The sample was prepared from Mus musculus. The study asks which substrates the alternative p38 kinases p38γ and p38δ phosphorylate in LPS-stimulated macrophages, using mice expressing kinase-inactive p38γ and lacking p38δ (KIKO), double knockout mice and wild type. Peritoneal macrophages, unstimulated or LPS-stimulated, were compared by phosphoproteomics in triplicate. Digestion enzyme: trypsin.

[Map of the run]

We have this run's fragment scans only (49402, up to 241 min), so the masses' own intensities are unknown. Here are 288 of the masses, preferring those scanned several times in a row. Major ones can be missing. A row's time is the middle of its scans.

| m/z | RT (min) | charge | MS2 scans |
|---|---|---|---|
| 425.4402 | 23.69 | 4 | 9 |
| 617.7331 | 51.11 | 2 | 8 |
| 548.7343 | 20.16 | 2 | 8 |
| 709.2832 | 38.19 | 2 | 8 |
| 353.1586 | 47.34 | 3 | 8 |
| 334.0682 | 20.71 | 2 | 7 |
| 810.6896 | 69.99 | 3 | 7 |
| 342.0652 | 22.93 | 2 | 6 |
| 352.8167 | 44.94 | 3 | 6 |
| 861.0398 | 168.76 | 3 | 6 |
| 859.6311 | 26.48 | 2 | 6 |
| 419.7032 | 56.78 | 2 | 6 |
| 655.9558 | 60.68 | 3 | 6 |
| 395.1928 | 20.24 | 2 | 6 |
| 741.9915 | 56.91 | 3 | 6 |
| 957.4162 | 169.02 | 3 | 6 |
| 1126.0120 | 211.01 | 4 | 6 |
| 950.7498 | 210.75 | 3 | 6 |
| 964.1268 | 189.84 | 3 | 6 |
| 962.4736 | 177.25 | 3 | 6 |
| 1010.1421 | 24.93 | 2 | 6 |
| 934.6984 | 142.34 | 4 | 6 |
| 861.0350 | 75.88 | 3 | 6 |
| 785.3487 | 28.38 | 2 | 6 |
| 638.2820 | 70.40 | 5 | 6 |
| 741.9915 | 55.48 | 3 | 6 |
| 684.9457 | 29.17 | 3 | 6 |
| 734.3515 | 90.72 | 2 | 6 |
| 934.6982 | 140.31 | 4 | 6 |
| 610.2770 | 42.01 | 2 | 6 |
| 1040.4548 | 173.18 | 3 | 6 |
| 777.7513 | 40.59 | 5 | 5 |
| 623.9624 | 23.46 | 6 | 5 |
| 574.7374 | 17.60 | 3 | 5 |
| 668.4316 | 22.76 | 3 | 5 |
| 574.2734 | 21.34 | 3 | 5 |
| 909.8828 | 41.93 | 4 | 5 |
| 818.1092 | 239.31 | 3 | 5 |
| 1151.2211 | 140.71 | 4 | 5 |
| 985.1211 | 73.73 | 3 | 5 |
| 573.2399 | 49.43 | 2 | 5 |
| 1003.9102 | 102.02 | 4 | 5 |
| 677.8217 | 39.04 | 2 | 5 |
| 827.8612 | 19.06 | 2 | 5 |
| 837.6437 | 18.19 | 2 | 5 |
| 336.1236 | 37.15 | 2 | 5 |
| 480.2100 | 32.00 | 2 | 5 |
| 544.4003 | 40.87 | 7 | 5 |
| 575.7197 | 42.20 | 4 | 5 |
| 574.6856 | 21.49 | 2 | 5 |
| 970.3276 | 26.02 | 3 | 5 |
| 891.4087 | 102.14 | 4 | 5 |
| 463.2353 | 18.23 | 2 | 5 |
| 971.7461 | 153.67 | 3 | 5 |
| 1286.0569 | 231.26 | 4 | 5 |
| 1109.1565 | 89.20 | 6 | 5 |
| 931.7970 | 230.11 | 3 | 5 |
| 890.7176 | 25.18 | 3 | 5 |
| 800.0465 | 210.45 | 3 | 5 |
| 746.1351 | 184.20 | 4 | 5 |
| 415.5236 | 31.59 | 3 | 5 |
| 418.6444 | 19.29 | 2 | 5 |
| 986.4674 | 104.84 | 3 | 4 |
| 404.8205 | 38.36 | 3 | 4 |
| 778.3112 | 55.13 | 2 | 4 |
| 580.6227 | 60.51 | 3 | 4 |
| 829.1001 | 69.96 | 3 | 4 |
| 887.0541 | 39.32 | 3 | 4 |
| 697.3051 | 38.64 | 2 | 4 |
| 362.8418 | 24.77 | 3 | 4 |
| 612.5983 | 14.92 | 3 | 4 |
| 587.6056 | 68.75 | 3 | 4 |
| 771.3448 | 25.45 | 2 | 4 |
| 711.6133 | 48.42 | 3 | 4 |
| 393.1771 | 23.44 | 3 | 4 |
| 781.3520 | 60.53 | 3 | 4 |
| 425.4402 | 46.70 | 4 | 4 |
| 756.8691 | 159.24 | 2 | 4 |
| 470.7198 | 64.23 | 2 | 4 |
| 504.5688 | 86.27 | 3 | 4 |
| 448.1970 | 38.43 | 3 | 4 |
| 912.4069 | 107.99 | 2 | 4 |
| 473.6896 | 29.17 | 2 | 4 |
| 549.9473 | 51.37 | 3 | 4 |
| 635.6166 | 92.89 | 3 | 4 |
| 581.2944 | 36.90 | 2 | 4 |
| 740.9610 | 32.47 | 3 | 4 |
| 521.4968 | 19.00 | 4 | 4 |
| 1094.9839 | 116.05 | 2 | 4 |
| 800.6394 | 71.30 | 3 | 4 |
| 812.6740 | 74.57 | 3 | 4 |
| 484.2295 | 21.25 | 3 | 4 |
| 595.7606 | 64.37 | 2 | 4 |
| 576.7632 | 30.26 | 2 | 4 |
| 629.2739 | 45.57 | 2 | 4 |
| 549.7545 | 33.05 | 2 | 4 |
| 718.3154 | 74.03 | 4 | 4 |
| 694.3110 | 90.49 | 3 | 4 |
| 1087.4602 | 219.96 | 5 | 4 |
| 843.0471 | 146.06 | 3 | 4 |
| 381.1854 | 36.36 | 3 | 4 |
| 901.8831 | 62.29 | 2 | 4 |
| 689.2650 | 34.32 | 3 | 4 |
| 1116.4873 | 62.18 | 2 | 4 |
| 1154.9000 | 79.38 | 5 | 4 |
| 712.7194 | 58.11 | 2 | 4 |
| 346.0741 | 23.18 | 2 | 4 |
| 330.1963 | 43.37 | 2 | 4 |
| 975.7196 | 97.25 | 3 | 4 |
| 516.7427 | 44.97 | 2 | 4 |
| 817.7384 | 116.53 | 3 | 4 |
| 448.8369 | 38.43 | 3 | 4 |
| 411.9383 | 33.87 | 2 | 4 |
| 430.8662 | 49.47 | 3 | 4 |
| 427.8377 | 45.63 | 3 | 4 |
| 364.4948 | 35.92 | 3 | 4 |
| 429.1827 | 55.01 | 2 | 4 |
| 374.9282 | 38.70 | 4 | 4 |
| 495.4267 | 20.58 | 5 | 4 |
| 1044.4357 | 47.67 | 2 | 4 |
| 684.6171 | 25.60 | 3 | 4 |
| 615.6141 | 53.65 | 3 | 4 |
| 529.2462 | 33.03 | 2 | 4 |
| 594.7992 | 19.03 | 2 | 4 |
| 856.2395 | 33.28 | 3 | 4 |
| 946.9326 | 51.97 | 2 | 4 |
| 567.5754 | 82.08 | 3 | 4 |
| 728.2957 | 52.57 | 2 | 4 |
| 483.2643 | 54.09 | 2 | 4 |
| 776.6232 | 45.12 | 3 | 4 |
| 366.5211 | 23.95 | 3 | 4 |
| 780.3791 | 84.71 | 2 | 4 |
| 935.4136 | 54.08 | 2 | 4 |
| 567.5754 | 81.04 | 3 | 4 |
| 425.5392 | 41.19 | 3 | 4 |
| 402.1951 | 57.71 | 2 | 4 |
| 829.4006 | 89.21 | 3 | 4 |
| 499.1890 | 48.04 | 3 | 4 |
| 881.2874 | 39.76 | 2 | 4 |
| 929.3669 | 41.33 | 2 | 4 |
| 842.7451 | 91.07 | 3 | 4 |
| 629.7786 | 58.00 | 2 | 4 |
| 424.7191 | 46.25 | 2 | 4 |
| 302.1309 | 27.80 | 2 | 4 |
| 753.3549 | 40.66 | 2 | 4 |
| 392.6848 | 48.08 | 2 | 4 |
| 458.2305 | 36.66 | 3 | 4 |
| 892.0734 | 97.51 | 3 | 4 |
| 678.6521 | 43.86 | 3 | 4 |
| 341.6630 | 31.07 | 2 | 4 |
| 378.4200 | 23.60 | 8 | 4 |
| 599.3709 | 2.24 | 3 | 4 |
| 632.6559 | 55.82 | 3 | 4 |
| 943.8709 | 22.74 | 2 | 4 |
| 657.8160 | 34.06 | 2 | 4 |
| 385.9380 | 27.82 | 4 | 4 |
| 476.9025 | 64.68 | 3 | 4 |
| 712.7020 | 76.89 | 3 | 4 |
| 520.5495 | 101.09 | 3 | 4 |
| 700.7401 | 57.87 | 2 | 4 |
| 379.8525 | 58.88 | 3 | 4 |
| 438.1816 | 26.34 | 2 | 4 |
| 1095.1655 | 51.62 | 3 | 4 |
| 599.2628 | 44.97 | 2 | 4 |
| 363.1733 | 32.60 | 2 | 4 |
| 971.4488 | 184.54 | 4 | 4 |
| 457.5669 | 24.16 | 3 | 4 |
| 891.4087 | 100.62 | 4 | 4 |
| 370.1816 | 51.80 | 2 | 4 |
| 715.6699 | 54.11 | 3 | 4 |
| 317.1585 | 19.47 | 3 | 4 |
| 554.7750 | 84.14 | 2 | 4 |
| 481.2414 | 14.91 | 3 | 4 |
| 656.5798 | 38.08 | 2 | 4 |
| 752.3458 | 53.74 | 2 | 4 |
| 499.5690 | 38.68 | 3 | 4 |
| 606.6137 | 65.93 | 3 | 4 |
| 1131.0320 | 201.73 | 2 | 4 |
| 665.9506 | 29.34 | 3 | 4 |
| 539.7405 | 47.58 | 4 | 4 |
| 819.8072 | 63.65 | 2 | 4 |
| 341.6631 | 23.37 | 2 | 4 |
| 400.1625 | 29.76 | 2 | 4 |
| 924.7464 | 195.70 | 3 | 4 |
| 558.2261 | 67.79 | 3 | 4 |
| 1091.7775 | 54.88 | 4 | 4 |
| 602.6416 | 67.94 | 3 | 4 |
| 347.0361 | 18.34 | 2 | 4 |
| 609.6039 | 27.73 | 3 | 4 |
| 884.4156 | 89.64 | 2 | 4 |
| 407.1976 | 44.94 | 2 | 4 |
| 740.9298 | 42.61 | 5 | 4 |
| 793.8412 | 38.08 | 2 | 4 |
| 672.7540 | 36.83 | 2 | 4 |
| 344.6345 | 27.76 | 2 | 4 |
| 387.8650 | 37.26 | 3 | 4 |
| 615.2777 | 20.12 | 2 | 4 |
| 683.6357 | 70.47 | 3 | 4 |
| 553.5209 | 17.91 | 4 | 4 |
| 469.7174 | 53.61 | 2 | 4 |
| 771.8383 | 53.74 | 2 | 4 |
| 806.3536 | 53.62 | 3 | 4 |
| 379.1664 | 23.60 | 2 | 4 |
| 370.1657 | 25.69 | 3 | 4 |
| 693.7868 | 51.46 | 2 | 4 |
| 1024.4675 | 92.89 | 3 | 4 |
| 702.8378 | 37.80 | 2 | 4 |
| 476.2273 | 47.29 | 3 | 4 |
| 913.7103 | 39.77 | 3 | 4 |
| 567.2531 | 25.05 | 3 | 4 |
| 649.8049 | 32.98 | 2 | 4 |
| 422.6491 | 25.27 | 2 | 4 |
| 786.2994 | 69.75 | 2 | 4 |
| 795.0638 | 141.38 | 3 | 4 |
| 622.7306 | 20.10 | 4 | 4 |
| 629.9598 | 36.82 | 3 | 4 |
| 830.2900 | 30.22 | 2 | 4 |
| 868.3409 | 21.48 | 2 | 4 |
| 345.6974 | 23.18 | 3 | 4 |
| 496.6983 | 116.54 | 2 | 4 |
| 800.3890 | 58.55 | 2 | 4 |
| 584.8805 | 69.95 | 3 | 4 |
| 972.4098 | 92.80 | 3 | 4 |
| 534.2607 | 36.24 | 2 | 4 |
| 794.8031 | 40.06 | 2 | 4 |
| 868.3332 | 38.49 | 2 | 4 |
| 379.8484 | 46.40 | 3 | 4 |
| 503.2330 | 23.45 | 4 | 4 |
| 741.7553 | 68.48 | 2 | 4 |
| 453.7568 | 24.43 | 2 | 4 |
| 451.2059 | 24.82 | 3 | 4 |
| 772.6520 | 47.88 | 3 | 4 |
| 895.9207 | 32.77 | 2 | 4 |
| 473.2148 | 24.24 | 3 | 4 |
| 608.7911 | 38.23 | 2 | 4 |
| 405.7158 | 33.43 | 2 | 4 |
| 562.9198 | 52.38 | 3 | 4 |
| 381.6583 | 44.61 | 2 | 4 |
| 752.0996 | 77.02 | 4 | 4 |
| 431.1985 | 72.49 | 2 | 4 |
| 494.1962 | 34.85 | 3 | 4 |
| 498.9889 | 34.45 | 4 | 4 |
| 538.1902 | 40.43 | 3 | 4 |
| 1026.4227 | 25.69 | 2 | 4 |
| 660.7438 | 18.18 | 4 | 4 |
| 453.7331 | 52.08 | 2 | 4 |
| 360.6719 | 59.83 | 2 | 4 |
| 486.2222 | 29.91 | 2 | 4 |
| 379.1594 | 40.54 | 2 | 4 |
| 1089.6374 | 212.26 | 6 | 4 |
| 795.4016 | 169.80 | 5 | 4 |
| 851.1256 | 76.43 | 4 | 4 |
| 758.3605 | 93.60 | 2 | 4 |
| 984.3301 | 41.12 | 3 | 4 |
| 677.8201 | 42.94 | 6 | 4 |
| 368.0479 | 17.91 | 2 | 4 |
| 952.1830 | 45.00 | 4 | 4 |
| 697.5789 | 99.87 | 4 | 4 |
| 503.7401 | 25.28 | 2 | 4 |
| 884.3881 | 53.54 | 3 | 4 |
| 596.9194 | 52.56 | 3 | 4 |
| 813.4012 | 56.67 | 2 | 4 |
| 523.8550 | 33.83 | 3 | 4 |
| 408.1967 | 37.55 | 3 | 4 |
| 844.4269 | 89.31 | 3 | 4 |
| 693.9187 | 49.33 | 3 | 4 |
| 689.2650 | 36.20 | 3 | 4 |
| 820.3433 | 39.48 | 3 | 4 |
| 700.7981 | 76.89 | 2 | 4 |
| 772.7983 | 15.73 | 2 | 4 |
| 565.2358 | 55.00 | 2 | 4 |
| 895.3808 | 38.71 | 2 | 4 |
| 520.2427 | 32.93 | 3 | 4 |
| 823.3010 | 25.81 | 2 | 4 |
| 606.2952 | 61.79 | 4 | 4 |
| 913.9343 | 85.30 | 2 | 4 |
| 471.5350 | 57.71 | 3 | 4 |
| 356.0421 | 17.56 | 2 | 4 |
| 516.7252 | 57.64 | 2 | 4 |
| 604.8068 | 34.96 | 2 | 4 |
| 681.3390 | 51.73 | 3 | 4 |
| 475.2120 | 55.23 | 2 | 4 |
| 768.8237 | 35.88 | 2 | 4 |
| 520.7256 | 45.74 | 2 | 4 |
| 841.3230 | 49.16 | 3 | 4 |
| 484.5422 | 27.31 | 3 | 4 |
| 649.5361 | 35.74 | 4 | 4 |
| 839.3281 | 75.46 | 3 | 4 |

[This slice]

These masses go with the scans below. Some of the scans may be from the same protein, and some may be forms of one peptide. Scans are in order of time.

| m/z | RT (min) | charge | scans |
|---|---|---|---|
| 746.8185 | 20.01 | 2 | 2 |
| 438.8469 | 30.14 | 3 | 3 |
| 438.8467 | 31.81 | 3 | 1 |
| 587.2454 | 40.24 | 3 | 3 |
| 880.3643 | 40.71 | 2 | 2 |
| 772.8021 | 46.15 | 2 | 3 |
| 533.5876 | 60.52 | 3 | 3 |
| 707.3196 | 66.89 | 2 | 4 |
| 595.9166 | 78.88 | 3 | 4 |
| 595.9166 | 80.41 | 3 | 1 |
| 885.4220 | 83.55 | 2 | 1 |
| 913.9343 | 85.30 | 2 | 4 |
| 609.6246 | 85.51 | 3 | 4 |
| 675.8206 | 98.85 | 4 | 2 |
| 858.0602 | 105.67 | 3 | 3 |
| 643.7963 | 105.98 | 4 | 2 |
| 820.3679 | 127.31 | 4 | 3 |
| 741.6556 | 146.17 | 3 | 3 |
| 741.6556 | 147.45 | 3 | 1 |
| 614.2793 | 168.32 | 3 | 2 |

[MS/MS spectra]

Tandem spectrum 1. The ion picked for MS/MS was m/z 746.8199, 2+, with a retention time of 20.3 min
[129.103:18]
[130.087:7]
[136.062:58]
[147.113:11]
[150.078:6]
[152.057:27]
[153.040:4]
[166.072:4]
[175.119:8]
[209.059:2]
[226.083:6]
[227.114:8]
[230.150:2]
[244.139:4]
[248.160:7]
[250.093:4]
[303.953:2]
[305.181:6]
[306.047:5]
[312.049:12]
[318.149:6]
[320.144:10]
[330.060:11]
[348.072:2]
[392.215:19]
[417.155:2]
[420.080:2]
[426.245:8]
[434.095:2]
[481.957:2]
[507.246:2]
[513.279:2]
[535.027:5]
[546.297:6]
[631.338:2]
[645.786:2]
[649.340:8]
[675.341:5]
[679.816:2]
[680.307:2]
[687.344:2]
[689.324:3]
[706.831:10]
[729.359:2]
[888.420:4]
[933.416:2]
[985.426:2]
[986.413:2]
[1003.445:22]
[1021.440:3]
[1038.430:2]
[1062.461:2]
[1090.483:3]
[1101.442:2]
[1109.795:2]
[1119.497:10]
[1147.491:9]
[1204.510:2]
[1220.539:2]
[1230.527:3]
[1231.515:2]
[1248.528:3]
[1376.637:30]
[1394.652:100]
Ion assignments:
129.103  y1-H2O
130.087  y1-NH3
147.113  y1
227.114  b2-NH3
230.150  y2-H2O
244.139  b2
248.160  y2
305.181  y3
392.215  y4
426.245  b4-H3PO4
507.246  y5
513.279  b5-H3PO4
687.344  b7-H3PO4
888.420  b9-H3PO4
986.413  b9
1003.445  b10-H3PO4
1038.430  y11-H3PO4
1090.483  b11-H3PO4
1101.442  b10
1147.491  b12-H3PO4
1248.528  b13-H3PO4
Best match: SRLS(ph)SSSSNDSGTK (prob. 0.30) or SRLSSSS(ph)SNDSGTK (prob. 0.20) or SRLSS(ph)SSSNDSGTK (prob. 0.20) or SRLSSS(ph)SSNDSGTK (prob. 0.15)
The fragments leave the site open.
Protein: AHNAK nucleoprotein (Ahnak, E9Q616)

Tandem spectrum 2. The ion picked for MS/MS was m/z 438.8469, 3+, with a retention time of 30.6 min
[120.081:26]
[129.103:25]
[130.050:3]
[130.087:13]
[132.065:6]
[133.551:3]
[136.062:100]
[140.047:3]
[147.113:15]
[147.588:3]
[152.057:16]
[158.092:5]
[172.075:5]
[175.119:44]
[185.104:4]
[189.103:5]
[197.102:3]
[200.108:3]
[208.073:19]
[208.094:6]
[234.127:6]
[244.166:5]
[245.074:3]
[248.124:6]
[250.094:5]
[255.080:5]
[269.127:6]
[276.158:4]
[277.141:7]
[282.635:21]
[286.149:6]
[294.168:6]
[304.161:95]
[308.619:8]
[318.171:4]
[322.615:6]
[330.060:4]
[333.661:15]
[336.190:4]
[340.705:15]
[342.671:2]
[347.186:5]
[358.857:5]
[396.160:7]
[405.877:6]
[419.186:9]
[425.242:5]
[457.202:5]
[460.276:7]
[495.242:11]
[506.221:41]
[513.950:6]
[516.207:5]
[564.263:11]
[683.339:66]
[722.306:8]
Ion assignments:
120.081  immonium F
147.588  b2 2+
158.092  y1-NH3
175.119  y1
248.124  b4 2+
276.158  b2-H2O
277.141  b2-NH3
282.635  b5-H3PO4 2+
286.149  y2-H2O
294.168  b2
304.161  y2
322.615  b5-H2O 2+
419.186  y3
457.202  b8-H3PO4 2+
495.242  b4
506.221  y4
564.263  b5-H3PO4
722.306  y6-H3PO4
Best match: HRSNS(ph)FSDER (prob. 0.98)
Protein: AHNAK nucleoprotein (Ahnak, E9Q616)

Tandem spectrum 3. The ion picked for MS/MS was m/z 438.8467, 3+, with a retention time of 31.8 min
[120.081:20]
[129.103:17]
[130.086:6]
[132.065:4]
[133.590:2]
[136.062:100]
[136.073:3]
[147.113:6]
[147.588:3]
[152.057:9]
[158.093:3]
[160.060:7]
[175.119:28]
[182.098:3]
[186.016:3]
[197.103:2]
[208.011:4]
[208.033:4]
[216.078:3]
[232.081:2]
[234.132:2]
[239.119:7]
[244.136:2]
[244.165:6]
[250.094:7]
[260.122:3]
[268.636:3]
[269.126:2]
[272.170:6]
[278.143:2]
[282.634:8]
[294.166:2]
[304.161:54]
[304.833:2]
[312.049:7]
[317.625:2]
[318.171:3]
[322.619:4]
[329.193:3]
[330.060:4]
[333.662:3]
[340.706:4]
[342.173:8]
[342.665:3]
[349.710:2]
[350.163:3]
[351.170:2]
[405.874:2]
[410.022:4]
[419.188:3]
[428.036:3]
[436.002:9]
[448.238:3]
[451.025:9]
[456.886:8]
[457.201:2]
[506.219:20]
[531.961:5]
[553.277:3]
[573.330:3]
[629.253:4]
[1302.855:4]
The same precursor as scan 2. A modification may sit on another residue here, which would move the fragments between the two sites. Recurring here: that scan's b2, b2 2+, y1, y2, y3 and y4.
Ion assignments:
120.081  immonium F
147.588  b2 2+
158.093  y1-NH3
175.119  y1
182.098  b3-H3PO4 2+
239.119  b4-H3PO4 2+
282.634  b5-H3PO4 2+
294.166  b2
304.161  y2
322.619  b5-H2O 2+
419.188  y3
457.201  b8-H3PO4 2+
506.219  y4
Best match: HRS(ph)NSFSDER (prob. 0.90) or HRSNS(ph)FSDER (prob. 0.05)
The fragments leave the site open.
Protein: AHNAK nucleoprotein (Ahnak, E9Q616)

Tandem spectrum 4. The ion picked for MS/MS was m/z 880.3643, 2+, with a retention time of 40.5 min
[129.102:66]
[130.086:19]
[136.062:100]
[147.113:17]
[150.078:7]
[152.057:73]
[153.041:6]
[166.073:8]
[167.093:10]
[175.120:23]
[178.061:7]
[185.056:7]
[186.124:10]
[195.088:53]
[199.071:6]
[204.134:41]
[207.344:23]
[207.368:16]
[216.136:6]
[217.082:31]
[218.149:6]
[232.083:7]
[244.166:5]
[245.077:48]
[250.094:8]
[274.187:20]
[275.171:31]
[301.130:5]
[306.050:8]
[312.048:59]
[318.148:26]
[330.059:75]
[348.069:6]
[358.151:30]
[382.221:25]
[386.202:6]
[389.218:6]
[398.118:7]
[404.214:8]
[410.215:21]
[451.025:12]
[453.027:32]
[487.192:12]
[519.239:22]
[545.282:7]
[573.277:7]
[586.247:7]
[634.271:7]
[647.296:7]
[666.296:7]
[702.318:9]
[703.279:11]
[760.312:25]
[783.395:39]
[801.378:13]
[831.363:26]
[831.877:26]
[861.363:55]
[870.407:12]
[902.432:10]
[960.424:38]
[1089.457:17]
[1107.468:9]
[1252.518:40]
Ion assignments:
129.102  y1-H2O
130.086  y1-NH3
147.113  y1
186.124  y2-H2O
204.134  y2
216.136  b2
275.171  y3
358.151  int. GHY
382.221  a4
386.202  y4-H2O
404.214  y4
410.215  b4
487.192  int. GHYE
519.239  y5
545.282  a5
573.277  b5
634.271  y6
702.318  b6
703.279  y7-H3PO4
760.312  y8-H3PO4
801.378  b7
831.363  precursor-H3PO4 2+
861.363  y9-H3PO4
902.432  b8
960.424  y10-H3PO4
1089.457  y11-H3PO4
1252.518  y12-H3PO4
Best match: SKGHYEVTGS(ph)DDEAGK (prob. 0.98)
Protein: AHNAK nucleoprotein (Ahnak, E9Q616)

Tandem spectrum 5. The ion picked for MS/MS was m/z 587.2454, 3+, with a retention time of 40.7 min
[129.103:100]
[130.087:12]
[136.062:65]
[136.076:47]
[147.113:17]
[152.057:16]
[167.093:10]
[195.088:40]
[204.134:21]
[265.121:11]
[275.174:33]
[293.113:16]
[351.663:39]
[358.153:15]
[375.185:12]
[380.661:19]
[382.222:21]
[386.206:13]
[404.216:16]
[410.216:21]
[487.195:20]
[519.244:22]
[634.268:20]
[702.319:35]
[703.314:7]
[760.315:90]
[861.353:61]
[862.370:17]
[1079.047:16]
Same neutral mass as scan 4, in a different charge state and at about the same time. Shared peaks include that scan's b4, b6, y1, y2, y3, y4, y5 and y6.
Ion assignments:
129.103  y1-H2O
130.087  y1-NH3
136.076  immonium Y
147.113  y1
167.093  int. GH-CO
195.088  int. GH
204.134  y2
265.121  int. YE-CO
275.174  y3
293.113  int. YE
351.663  b6 2+
358.153  int. GHY
380.661  y8-H3PO4 2+
382.222  a4
386.206  y4-H2O
404.216  y4
410.216  b4
487.195  int. GHYE
519.244  y5
634.268  y6
702.319  b6
760.315  y8-H3PO4
861.353  y9-H3PO4
Best match: SKGHYEVTGS(ph)DDEAGK (prob. 0.98)
Protein: AHNAK nucleoprotein (Ahnak, E9Q616)

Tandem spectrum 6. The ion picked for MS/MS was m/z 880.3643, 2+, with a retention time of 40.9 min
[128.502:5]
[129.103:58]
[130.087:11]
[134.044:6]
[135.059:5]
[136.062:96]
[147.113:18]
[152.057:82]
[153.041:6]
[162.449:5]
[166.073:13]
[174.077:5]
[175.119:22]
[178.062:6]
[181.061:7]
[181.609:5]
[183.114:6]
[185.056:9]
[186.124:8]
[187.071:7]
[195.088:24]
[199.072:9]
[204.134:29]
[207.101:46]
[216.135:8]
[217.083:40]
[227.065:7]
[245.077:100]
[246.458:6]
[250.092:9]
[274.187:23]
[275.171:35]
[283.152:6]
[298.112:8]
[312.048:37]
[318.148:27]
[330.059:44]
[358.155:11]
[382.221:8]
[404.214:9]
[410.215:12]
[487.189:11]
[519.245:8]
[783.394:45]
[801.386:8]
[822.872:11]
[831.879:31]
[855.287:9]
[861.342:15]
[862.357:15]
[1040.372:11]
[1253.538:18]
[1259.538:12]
Same precursor as scan 4 and at about the same time. A modification may sit on another residue here, which would move the fragments between the two sites. Recurring here: that scan's b2, b4, b7, y1, y2, y3, y4 and y5.
Ion assignments:
129.103  y1-H2O
130.087  y1-NH3
147.113  y1
186.124  y2-H2O
204.134  y2
216.135  b2
275.171  y3
382.221  a4
404.214  y4
410.215  b4
519.245  y5
801.386  b7
Best match: SKGHYEVT(ph)GSDDEAGK (prob. 0.55) or SKGHYEVTGS(ph)DDEAGK (prob. 0.30)
The fragments leave the site open.
Protein: AHNAK nucleoprotein (Ahnak, E9Q616)

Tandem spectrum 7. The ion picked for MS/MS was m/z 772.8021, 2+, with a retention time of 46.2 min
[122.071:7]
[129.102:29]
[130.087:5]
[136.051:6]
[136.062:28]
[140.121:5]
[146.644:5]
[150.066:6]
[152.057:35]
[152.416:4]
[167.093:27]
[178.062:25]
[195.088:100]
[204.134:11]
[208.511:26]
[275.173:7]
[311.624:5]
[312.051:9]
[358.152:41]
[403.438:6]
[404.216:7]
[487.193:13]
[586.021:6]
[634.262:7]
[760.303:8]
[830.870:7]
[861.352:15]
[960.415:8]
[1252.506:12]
Relative to scan 4, this peptide measures about 215.12 Da lighter. Recurring here: that scan's y2, y3, y4 and y6. Shifted by that mass: that scan's b4 to 195.088 (b2 here), b5 to 358.152 (b3 here), b6 to 487.193 (b4 here).
Ion assignments:
129.102  y1-H2O
130.087  y1-NH3
167.093  a2
195.088  b2
204.134  y2
275.173  y3
358.152  b3
404.216  y4
487.193  b4
634.262  y6
760.303  y8-H3PO4
861.352  y9-H3PO4
Best match: GHYEVTGS(ph)DDEAGK (prob. 0.80) or GHYEVT(ph)GSDDEAGK (prob. 0.15)
The fragments leave the site open.
Protein: AHNAK nucleoprotein (Ahnak, E9Q616)

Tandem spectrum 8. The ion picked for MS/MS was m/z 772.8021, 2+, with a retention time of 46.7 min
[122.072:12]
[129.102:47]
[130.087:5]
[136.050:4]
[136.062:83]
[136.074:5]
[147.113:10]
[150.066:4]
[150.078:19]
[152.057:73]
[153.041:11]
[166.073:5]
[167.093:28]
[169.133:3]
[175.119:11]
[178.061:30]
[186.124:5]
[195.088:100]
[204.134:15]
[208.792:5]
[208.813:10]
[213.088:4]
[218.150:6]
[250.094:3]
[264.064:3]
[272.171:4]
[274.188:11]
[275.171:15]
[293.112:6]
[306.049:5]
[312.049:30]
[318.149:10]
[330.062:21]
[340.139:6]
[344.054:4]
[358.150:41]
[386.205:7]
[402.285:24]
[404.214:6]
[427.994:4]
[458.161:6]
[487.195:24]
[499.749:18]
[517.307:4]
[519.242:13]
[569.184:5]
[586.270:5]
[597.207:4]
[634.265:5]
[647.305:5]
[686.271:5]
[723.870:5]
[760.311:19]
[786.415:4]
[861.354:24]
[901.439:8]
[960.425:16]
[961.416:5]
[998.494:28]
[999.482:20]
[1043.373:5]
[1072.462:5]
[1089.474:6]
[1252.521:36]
Relative to scan 4, this peptide measures about 215.12 Da lighter. The peaks in common include scan 4's y1, y2, y3, y4, y5 and y6. Moved by the same mass: that scan's b4 to 195.088 (b2 here), b5 to 358.150 (b3 here), b6 to 487.195 (b4 here).
Ion assignments:
129.102  y1-H2O
130.087  y1-NH3
136.074  immonium Y
147.113  y1
167.093  a2
186.124  y2-H2O
195.088  b2
204.134  y2
275.171  y3
340.139  b3-H2O
358.150  b3
386.205  y4-H2O
404.214  y4
487.195  b4
519.242  y5
634.265  y6
760.311  y8-H3PO4
861.354  y9-H3PO4
960.425  y10-H3PO4
1089.474  y11-H3PO4
1252.521  y12-H3PO4
Best match: GHYEVTGS(ph)DDEAGK (prob. 0.75) or GHYEVT(ph)GSDDEAGK (prob. 0.25)
The fragments leave the site open.
Protein: AHNAK nucleoprotein (Ahnak, E9Q616)

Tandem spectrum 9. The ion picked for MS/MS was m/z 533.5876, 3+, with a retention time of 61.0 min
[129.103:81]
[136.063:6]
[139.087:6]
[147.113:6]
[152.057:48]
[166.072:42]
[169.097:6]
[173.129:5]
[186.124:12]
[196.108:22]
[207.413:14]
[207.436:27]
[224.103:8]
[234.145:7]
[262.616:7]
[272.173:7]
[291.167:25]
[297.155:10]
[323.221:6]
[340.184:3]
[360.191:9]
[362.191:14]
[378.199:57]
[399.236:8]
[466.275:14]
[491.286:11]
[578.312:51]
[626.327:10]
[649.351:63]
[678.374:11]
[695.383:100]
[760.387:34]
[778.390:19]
Ion assignments:
129.103  y1-H2O
147.113  y1
169.097  b2-NH3
186.124  b2
234.145  y2
291.167  y3
360.191  y4-H2O
362.191  b9-H3PO4 2+
378.199  y4
399.236  b5
491.286  y5
578.312  y6
626.327  b8-H3PO4
649.351  y7
760.387  y8-H2O
778.390  y8
Best match: GKGGVTGS(ph)PEASISGSK (prob. 0.85) or GKGGVT(ph)GSPEASISGSK (prob. 0.10)
The fragments leave the site open.
Protein: AHNAK nucleoprotein (Ahnak, E9Q616)

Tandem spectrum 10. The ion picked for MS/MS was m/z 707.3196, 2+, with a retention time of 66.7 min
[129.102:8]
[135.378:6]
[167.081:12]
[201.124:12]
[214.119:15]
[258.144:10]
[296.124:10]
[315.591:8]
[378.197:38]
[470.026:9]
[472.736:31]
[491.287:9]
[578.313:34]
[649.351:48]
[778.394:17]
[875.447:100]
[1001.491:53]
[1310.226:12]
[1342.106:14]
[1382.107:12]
Against scan 9, this peptide measures about 185.12 Da lighter. Recurring here: scan 9's y4, y5, y6, y7 and y8. Moved by the same mass: scan 9's b5 to 214.119 (b3 here).
Ion assignments:
129.102  y1-H2O
201.124  int. VT
214.119  b3
258.144  int. GVT
378.197  y4
472.736  y10-H3PO4 2+
491.287  y5
578.313  y6
649.351  y7
778.394  y8
875.447  y9
1001.491  y11-H3PO4
Best match: GGVTGS(ph)PEASISGSK (prob. 0.99)
Protein: AHNAK nucleoprotein (Ahnak, E9Q616)

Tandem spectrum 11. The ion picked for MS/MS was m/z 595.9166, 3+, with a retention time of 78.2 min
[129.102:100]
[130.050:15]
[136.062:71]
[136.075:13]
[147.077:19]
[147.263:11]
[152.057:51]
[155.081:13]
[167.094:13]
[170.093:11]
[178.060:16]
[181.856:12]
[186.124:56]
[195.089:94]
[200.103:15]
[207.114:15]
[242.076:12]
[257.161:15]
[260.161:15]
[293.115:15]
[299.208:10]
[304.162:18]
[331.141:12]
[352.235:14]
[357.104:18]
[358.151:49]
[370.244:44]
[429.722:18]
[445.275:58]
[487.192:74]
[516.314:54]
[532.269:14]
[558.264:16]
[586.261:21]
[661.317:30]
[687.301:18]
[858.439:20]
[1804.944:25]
Ion assignments:
130.050  y1-NH3
136.075  immonium Y
147.077  y1
167.094  a2
186.124  int. GK
195.089  b2
257.161  int. AGK
260.161  y2
293.115  int. YE
299.208  int. GKL
358.151  b3
370.244  y3-H2O
445.275  y4
487.192  b4
516.314  y5
558.264  a5
586.261  b5
Best match: GHYEVTGS(ph)DDEAGKLQ (prob. 0.90) or GHYEVT(ph)GSDDEAGKLQ (prob. 0.10)
The fragments leave the site open.
Protein: AHNAK nucleoprotein (Ahnak, E9Q616)

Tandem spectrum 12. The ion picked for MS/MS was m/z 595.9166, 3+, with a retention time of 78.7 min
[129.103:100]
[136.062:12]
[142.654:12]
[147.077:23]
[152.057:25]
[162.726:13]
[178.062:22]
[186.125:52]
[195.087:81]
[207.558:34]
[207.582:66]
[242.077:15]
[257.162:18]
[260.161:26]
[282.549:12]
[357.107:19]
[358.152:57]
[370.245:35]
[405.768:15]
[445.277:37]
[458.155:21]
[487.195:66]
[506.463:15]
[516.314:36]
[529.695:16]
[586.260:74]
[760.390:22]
The same precursor as scan 11 and at about the same time. Recurring here: scan 11's b2, b3, b4, b5, y1, y2, y4 and y5.
Ion assignments:
147.077  y1
186.125  int. GK
195.087  b2
257.162  int. AGK
260.161  y2
358.152  b3
370.245  y3-H2O
445.277  y4
487.195  b4
516.314  y5
586.260  b5
760.390  y7
Best match: GHYEVTGS(ph)DDEAGKLQ (prob. 0.60) or GHYEVT(ph)GSDDEAGKLQ (prob. 0.35)
The fragments leave the site open.
Protein: AHNAK nucleoprotein (Ahnak, E9Q616)

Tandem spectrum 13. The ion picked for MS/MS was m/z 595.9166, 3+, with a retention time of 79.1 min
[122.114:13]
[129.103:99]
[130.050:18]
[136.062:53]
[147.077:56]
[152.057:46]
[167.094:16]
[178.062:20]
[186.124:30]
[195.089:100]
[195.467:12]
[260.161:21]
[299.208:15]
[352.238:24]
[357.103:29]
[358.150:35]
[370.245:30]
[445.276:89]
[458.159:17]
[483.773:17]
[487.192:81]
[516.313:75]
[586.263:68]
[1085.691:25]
The same precursor as scan 11. Shared peaks include that scan's b2, b3, b4, b5, y1, y2, y4 and y5.
Ion assignments:
130.050  y1-NH3
147.077  y1
167.094  a2
186.124  int. GK
195.089  b2
260.161  y2
299.208  int. GKL
358.150  b3
370.245  y3-H2O
445.276  y4
487.192  b4
516.313  y5
586.263  b5
Best match: GHYEVTGS(ph)DDEAGKLQ (prob. 0.70) or GHYEVT(ph)GSDDEAGKLQ (prob. 0.30)
The fragments leave the site open.
Protein: AHNAK nucleoprotein (Ahnak, E9Q616)

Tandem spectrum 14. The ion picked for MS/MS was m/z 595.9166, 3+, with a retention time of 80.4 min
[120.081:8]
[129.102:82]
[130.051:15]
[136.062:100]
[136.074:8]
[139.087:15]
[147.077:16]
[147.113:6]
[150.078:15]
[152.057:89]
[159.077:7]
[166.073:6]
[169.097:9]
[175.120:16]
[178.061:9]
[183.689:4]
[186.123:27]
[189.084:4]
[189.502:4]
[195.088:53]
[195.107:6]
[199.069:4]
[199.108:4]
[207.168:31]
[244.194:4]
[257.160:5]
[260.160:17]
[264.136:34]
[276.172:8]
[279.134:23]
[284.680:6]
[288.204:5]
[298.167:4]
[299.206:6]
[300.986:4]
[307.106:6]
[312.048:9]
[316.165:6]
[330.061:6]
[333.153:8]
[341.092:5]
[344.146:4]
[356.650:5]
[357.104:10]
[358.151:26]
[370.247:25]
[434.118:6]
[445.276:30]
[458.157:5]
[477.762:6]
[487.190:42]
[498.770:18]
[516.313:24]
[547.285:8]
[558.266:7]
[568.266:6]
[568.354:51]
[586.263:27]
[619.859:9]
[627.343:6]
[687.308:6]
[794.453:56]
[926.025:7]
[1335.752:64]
Same precursor as scan 11, but 2 min later. Recurring here: that scan's b2, b3, b4, b5, y1, y2, y4 and y5.
Ion assignments:
130.051  y1-NH3
136.074  immonium Y
147.077  y1
195.088  b2
257.160  int. AGK
260.160  y2
299.206  int. GKL
358.151  b3
370.247  y3-H2O
445.276  y4
487.190  b4
516.313  y5
558.266  a5
586.263  b5
627.343  y6-H2O
687.308  b6
Best match: GHYEVTGS(ph)DDEAGKLQ (prob. 0.95)
Protein: AHNAK nucleoprotein (Ahnak, E9Q616)

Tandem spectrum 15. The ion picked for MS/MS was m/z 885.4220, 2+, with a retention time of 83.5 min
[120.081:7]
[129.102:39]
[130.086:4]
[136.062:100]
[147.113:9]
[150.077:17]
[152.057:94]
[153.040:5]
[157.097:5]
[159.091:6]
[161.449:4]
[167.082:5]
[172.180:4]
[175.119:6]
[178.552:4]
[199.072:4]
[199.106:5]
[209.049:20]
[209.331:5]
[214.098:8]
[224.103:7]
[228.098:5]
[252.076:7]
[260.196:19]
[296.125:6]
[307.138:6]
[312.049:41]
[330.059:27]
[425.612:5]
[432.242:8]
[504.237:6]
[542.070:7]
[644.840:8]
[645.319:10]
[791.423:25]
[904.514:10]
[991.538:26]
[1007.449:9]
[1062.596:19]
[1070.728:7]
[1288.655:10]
Ion assignments:
129.102  a2
130.086  y1-NH3
147.113  y1
157.097  b2
260.196  y2
432.242  y4
644.840  y13 2+
791.423  y8
904.514  y9
991.538  y10
1288.655  y13
Best match: GVTGS(ph)PEASISGSKGDLK (prob. 0.65) or GVT(ph)GSPEASISGSKGDLK (prob. 0.30)
The fragments leave the site open.
Protein: AHNAK nucleoprotein (Ahnak, E9Q616)

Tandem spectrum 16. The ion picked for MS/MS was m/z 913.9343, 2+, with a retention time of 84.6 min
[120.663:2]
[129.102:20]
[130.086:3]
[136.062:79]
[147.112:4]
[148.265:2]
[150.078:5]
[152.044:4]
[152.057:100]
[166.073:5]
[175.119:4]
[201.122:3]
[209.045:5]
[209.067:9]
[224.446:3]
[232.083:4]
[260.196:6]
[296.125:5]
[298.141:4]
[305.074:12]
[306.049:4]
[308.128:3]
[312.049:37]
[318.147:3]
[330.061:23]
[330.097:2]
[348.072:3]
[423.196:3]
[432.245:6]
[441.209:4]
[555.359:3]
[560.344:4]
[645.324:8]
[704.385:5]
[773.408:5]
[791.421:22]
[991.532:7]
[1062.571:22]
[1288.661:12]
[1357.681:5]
Relative to scan 10, this peptide measures about 413.23 Da heavier. Moved by the same mass: scan 10's y4 to 791.421 (y8 here), y6 to 991.532 (y10 here), y7 to 1062.571 (y11 here), y9 to 1288.661 (y13 here).
Ion assignments:
129.102  y1-H2O
130.086  y1-NH3
147.112  y1
260.196  y2
432.245  y4
441.209  b6-H3PO4
560.344  y5
704.385  y7
773.408  y8-H2O
791.421  y8
991.532  y10
1062.571  y11
1288.661  y13
1357.681  y14-H3PO4
Best match: GGVTGS(ph)PEASISGSKGDLK (prob. 0.90) or GGVT(ph)GSPEASISGSKGDLK (prob. 0.10)
The fragments leave the site open.
Protein: AHNAK nucleoprotein (Ahnak, E9Q616)

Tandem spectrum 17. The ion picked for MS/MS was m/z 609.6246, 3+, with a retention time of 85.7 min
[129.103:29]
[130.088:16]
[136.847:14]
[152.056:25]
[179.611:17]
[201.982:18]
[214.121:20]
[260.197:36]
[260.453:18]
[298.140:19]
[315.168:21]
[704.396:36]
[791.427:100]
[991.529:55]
The same neutral mass as scan 16, at another charge. Recurring here: scan 16's y2, y7, y8 and y10.
Ion assignments:
129.103  y1-H2O
130.088  y1-NH3
214.121  b3
260.197  y2
298.140  int. PEA
315.168  b4
704.396  y7
791.427  y8
991.529  y10
Best match: GGVTGS(ph)PEASISGSKGDLK (prob. 0.80)
Protein: AHNAK nucleoprotein (Ahnak, E9Q616), if the peptide is right

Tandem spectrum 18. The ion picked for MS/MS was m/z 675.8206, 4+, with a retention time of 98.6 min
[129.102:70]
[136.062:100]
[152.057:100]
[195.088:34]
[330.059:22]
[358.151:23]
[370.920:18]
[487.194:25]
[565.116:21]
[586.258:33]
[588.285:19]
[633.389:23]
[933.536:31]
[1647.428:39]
Ion assignments:
129.102  y1-H2O
195.088  b2
358.151  b3
487.194  b4
586.258  b5
633.389  y6
933.536  y10
Best match: GHYEVTGS(ph)DDEAGKLQGSGVSLASKK (prob. 0.40) or GHYEVT(ph)GSDDEAGKLQGSGVSLASKK (prob. 0.15)
The fragments leave the site open.
Protein: AHNAK nucleoprotein (Ahnak, E9Q616), if the peptide is right

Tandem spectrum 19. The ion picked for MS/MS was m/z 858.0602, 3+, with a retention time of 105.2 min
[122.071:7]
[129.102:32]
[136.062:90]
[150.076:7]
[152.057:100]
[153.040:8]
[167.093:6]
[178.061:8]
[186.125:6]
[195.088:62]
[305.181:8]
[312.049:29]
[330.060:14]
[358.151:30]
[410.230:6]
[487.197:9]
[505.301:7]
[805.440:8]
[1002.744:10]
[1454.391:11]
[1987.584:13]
Ion assignments:
129.102  y1-H2O
167.093  a2
195.088  b2
305.181  y3
358.151  b3
487.197  b4
505.301  y5
805.440  y9
Best match: GHYEVTGS(ph)DDEAGKLQGSGVSLASK (prob. 0.45) or GHYEVT(ph)GSDDEAGKLQGSGVSLASK (prob. 0.30) or GHYEVTGSDDEAGKLQGS(ph)GVSLASK (prob. 0.10)
The fragments leave the site open.
Protein: AHNAK nucleoprotein (Ahnak, E9Q616)

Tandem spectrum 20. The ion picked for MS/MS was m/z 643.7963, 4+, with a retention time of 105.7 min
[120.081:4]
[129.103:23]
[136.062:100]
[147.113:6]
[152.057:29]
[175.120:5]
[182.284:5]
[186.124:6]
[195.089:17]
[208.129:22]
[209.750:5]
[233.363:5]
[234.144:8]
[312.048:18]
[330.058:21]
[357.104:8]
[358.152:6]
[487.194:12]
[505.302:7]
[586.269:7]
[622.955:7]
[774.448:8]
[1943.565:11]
Ion assignments:
129.103  y1-H2O
147.113  y1
195.089  b2
234.144  y2
358.152  b3
487.194  b4
505.302  y5
586.269  b5
Best match: GHYEVTGSDDEAGKLQGS(ph)GVSLASK (prob. 0.40) or GHYEVTGS(ph)DDEAGKLQGSGVSLASK (prob. 0.25) or GHYEVT(ph)GSDDEAGKLQGSGVSLASK (prob. 0.15)
The fragments leave the site open.
Protein: AHNAK nucleoprotein (Ahnak, E9Q616)

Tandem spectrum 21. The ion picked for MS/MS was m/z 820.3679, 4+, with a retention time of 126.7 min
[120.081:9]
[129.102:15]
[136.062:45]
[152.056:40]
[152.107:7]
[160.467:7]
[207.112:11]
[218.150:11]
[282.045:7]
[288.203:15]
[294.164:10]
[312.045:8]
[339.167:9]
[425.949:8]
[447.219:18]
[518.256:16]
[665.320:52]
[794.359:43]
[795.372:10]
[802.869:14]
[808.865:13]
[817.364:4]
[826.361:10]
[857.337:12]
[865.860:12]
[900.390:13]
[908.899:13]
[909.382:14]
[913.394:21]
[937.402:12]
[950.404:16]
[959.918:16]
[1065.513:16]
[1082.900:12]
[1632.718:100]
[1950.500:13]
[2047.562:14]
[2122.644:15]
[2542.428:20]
Ion assignments:
120.081  immonium F
129.102  y1-H2O
218.150  y2
282.045  int. S(ph)N
294.164  b2
447.219  y5
518.256  y6
665.320  y7
794.359  y8
857.337  b14-NH3 2+
865.860  b14 2+
908.899  b16-H3PO4 2+
913.394  b8-H3PO4
1065.513  y11
1632.718  b14-H3PO4
Best match: HRS(ph)NSFSDEREFSAPSTPTGTLEFAGGDAK (prob. 0.30) or HRSNS(ph)FSDEREFSAPSTPTGTLEFAGGDAK (prob. 0.25) or HRSNSFS(ph)DEREFSAPSTPTGTLEFAGGDAK (prob. 0.20) or HRSNSFSDEREFS(ph)APSTPTGTLEFAGGDAK (prob. 0.10)
The fragments leave the site open.
Protein: AHNAK nucleoprotein (Ahnak, E9Q616)

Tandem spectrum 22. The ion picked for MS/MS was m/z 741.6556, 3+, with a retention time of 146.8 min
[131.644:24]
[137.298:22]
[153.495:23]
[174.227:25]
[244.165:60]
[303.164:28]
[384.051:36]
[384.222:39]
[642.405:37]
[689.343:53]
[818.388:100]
Ion assignments:
244.165  y2
303.164  b3
689.343  y7
818.388  y8
Best match: SSKAS(ph)LGS(ph)LEGEVEAEASSPK (prob. 0.25) or S(ph)SKAS(ph)LGSLEGEVEAEASSPK (prob. 0.05) or S(ph)S(ph)KASLGSLEGEVEAEASSPK (prob. 0.05) or SS(ph)KAS(ph)LGSLEGEVEAEASSPK (prob. 0.05)
The fragments leave the site open.
Protein: AHNAK nucleoprotein (Ahnak, E9Q616), if the peptide is right

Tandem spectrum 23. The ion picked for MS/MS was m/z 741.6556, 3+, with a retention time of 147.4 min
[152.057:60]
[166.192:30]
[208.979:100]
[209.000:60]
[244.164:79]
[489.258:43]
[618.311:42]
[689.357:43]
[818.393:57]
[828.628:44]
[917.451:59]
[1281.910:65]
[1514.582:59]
Ion assignments:
244.164  y2
489.258  y5
618.311  y6
689.357  y7
818.393  y8
917.451  y9
Best match: SSKAS(ph)LGS(ph)LEGEVEAEASSPK (prob. 0.20) or S(ph)SKAS(ph)LGSLEGEVEAEASSPK (prob. 0.15) or S(ph)S(ph)KASLGSLEGEVEAEASSPK (prob. 0.15) or S(ph)SKASLGS(ph)LEGEVEAEASSPK (prob. 0.15)
The fragments leave the site open.
Protein: AHNAK nucleoprotein (Ahnak, E9Q616), if the peptide is right

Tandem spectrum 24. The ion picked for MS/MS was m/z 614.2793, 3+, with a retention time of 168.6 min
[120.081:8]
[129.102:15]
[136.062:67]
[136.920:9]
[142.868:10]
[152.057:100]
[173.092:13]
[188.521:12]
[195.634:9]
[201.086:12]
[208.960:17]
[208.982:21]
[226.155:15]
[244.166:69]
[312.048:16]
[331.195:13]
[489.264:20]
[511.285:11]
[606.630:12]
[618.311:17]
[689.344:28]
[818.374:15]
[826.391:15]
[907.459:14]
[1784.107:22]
Ion assignments:
129.102  y1-H2O
226.155  y2-H2O
244.166  y2
331.195  y3
489.264  y5
511.285  b6-H3PO4
618.311  y6
689.344  y7
818.374  y8
826.391  b9-H3PO4
Best match: ASLGS(ph)LEGEVEAEASSPK (prob. 0.50) or AS(ph)LGSLEGEVEAEASSPK (prob. 0.40)
The fragments leave the site open.
Protein: AHNAK nucleoprotein (Ahnak, E9Q616)

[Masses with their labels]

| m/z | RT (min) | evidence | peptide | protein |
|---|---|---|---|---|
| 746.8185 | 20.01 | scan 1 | SRLS(ph)SSSSNDSGTK (site uncertain) | Ahnak |
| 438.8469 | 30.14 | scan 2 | HRSNS(ph)FSDER | Ahnak |
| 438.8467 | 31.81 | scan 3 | HRS(ph)NSFSDER (site uncertain) | Ahnak |
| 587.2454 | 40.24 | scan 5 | SKGHYEVTGS(ph)DDEAGK | Ahnak |
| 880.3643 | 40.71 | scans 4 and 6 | SKGHYEVTGS(ph)DDEAGK | Ahnak |
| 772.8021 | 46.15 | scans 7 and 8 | GHYEVTGS(ph)DDEAGK (site uncertain) | Ahnak |
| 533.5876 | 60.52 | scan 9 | GKGGVTGS(ph)PEASISGSK (site uncertain) | Ahnak |
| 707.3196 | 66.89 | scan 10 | GGVTGS(ph)PEASISGSK | Ahnak |
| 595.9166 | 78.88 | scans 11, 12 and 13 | GHYEVTGS(ph)DDEAGKLQ (site uncertain) | Ahnak |
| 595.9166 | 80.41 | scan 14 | GHYEVTGS(ph)DDEAGKLQ | Ahnak |
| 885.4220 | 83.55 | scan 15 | GVTGS(ph)PEASISGSKGDLK (site uncertain) | Ahnak |
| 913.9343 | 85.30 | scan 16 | GGVTGS(ph)PEASISGSKGDLK (site uncertain) | Ahnak |
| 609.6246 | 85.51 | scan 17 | GGVTGS(ph)PEASISGSKGDLK (uncertain) | Ahnak, if the peptide is right |
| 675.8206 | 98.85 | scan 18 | GHYEVTGS(ph)DDEAGKLQGSGVSLASKK (only a guess) | Ahnak, if the peptide is right |
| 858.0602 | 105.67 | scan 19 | GHYEVTGS(ph)DDEAGKLQGSGVSLASK (site uncertain) | Ahnak |
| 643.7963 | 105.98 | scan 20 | GHYEVTGSDDEAGKLQGS(ph)GVSLASK (site uncertain) | Ahnak |
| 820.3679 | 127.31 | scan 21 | HRS(ph)NSFSDEREFSAPSTPTGTLEFAGGDAK (site uncertain) | Ahnak |
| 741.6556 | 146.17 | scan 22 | SSKAS(ph)LGS(ph)LEGEVEAEASSPK (only a guess) | Ahnak, if the peptide is right |
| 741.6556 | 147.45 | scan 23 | SSKAS(ph)LGS(ph)LEGEVEAEASSPK (only a guess) | Ahnak, if the peptide is right |
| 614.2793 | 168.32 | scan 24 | ASLGS(ph)LEGEVEAEASSPK (site uncertain) | Ahnak |

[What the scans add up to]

- Scans 1, 2, 3, 4, 5, 6, 7, 8, 9, 10, 11, 12, 13, 14, 15, 16, 19, 20, 21 and 24: 12 peptides of AHNAK nucleoprotein (Ahnak, E9Q616). These scans cover residues 5497-5517, 5521-5538, 5551-5580, 5598-5624 and 5626-5639 of its 5656 residues. Scans 17, 18, 22 and 23 may belong here too.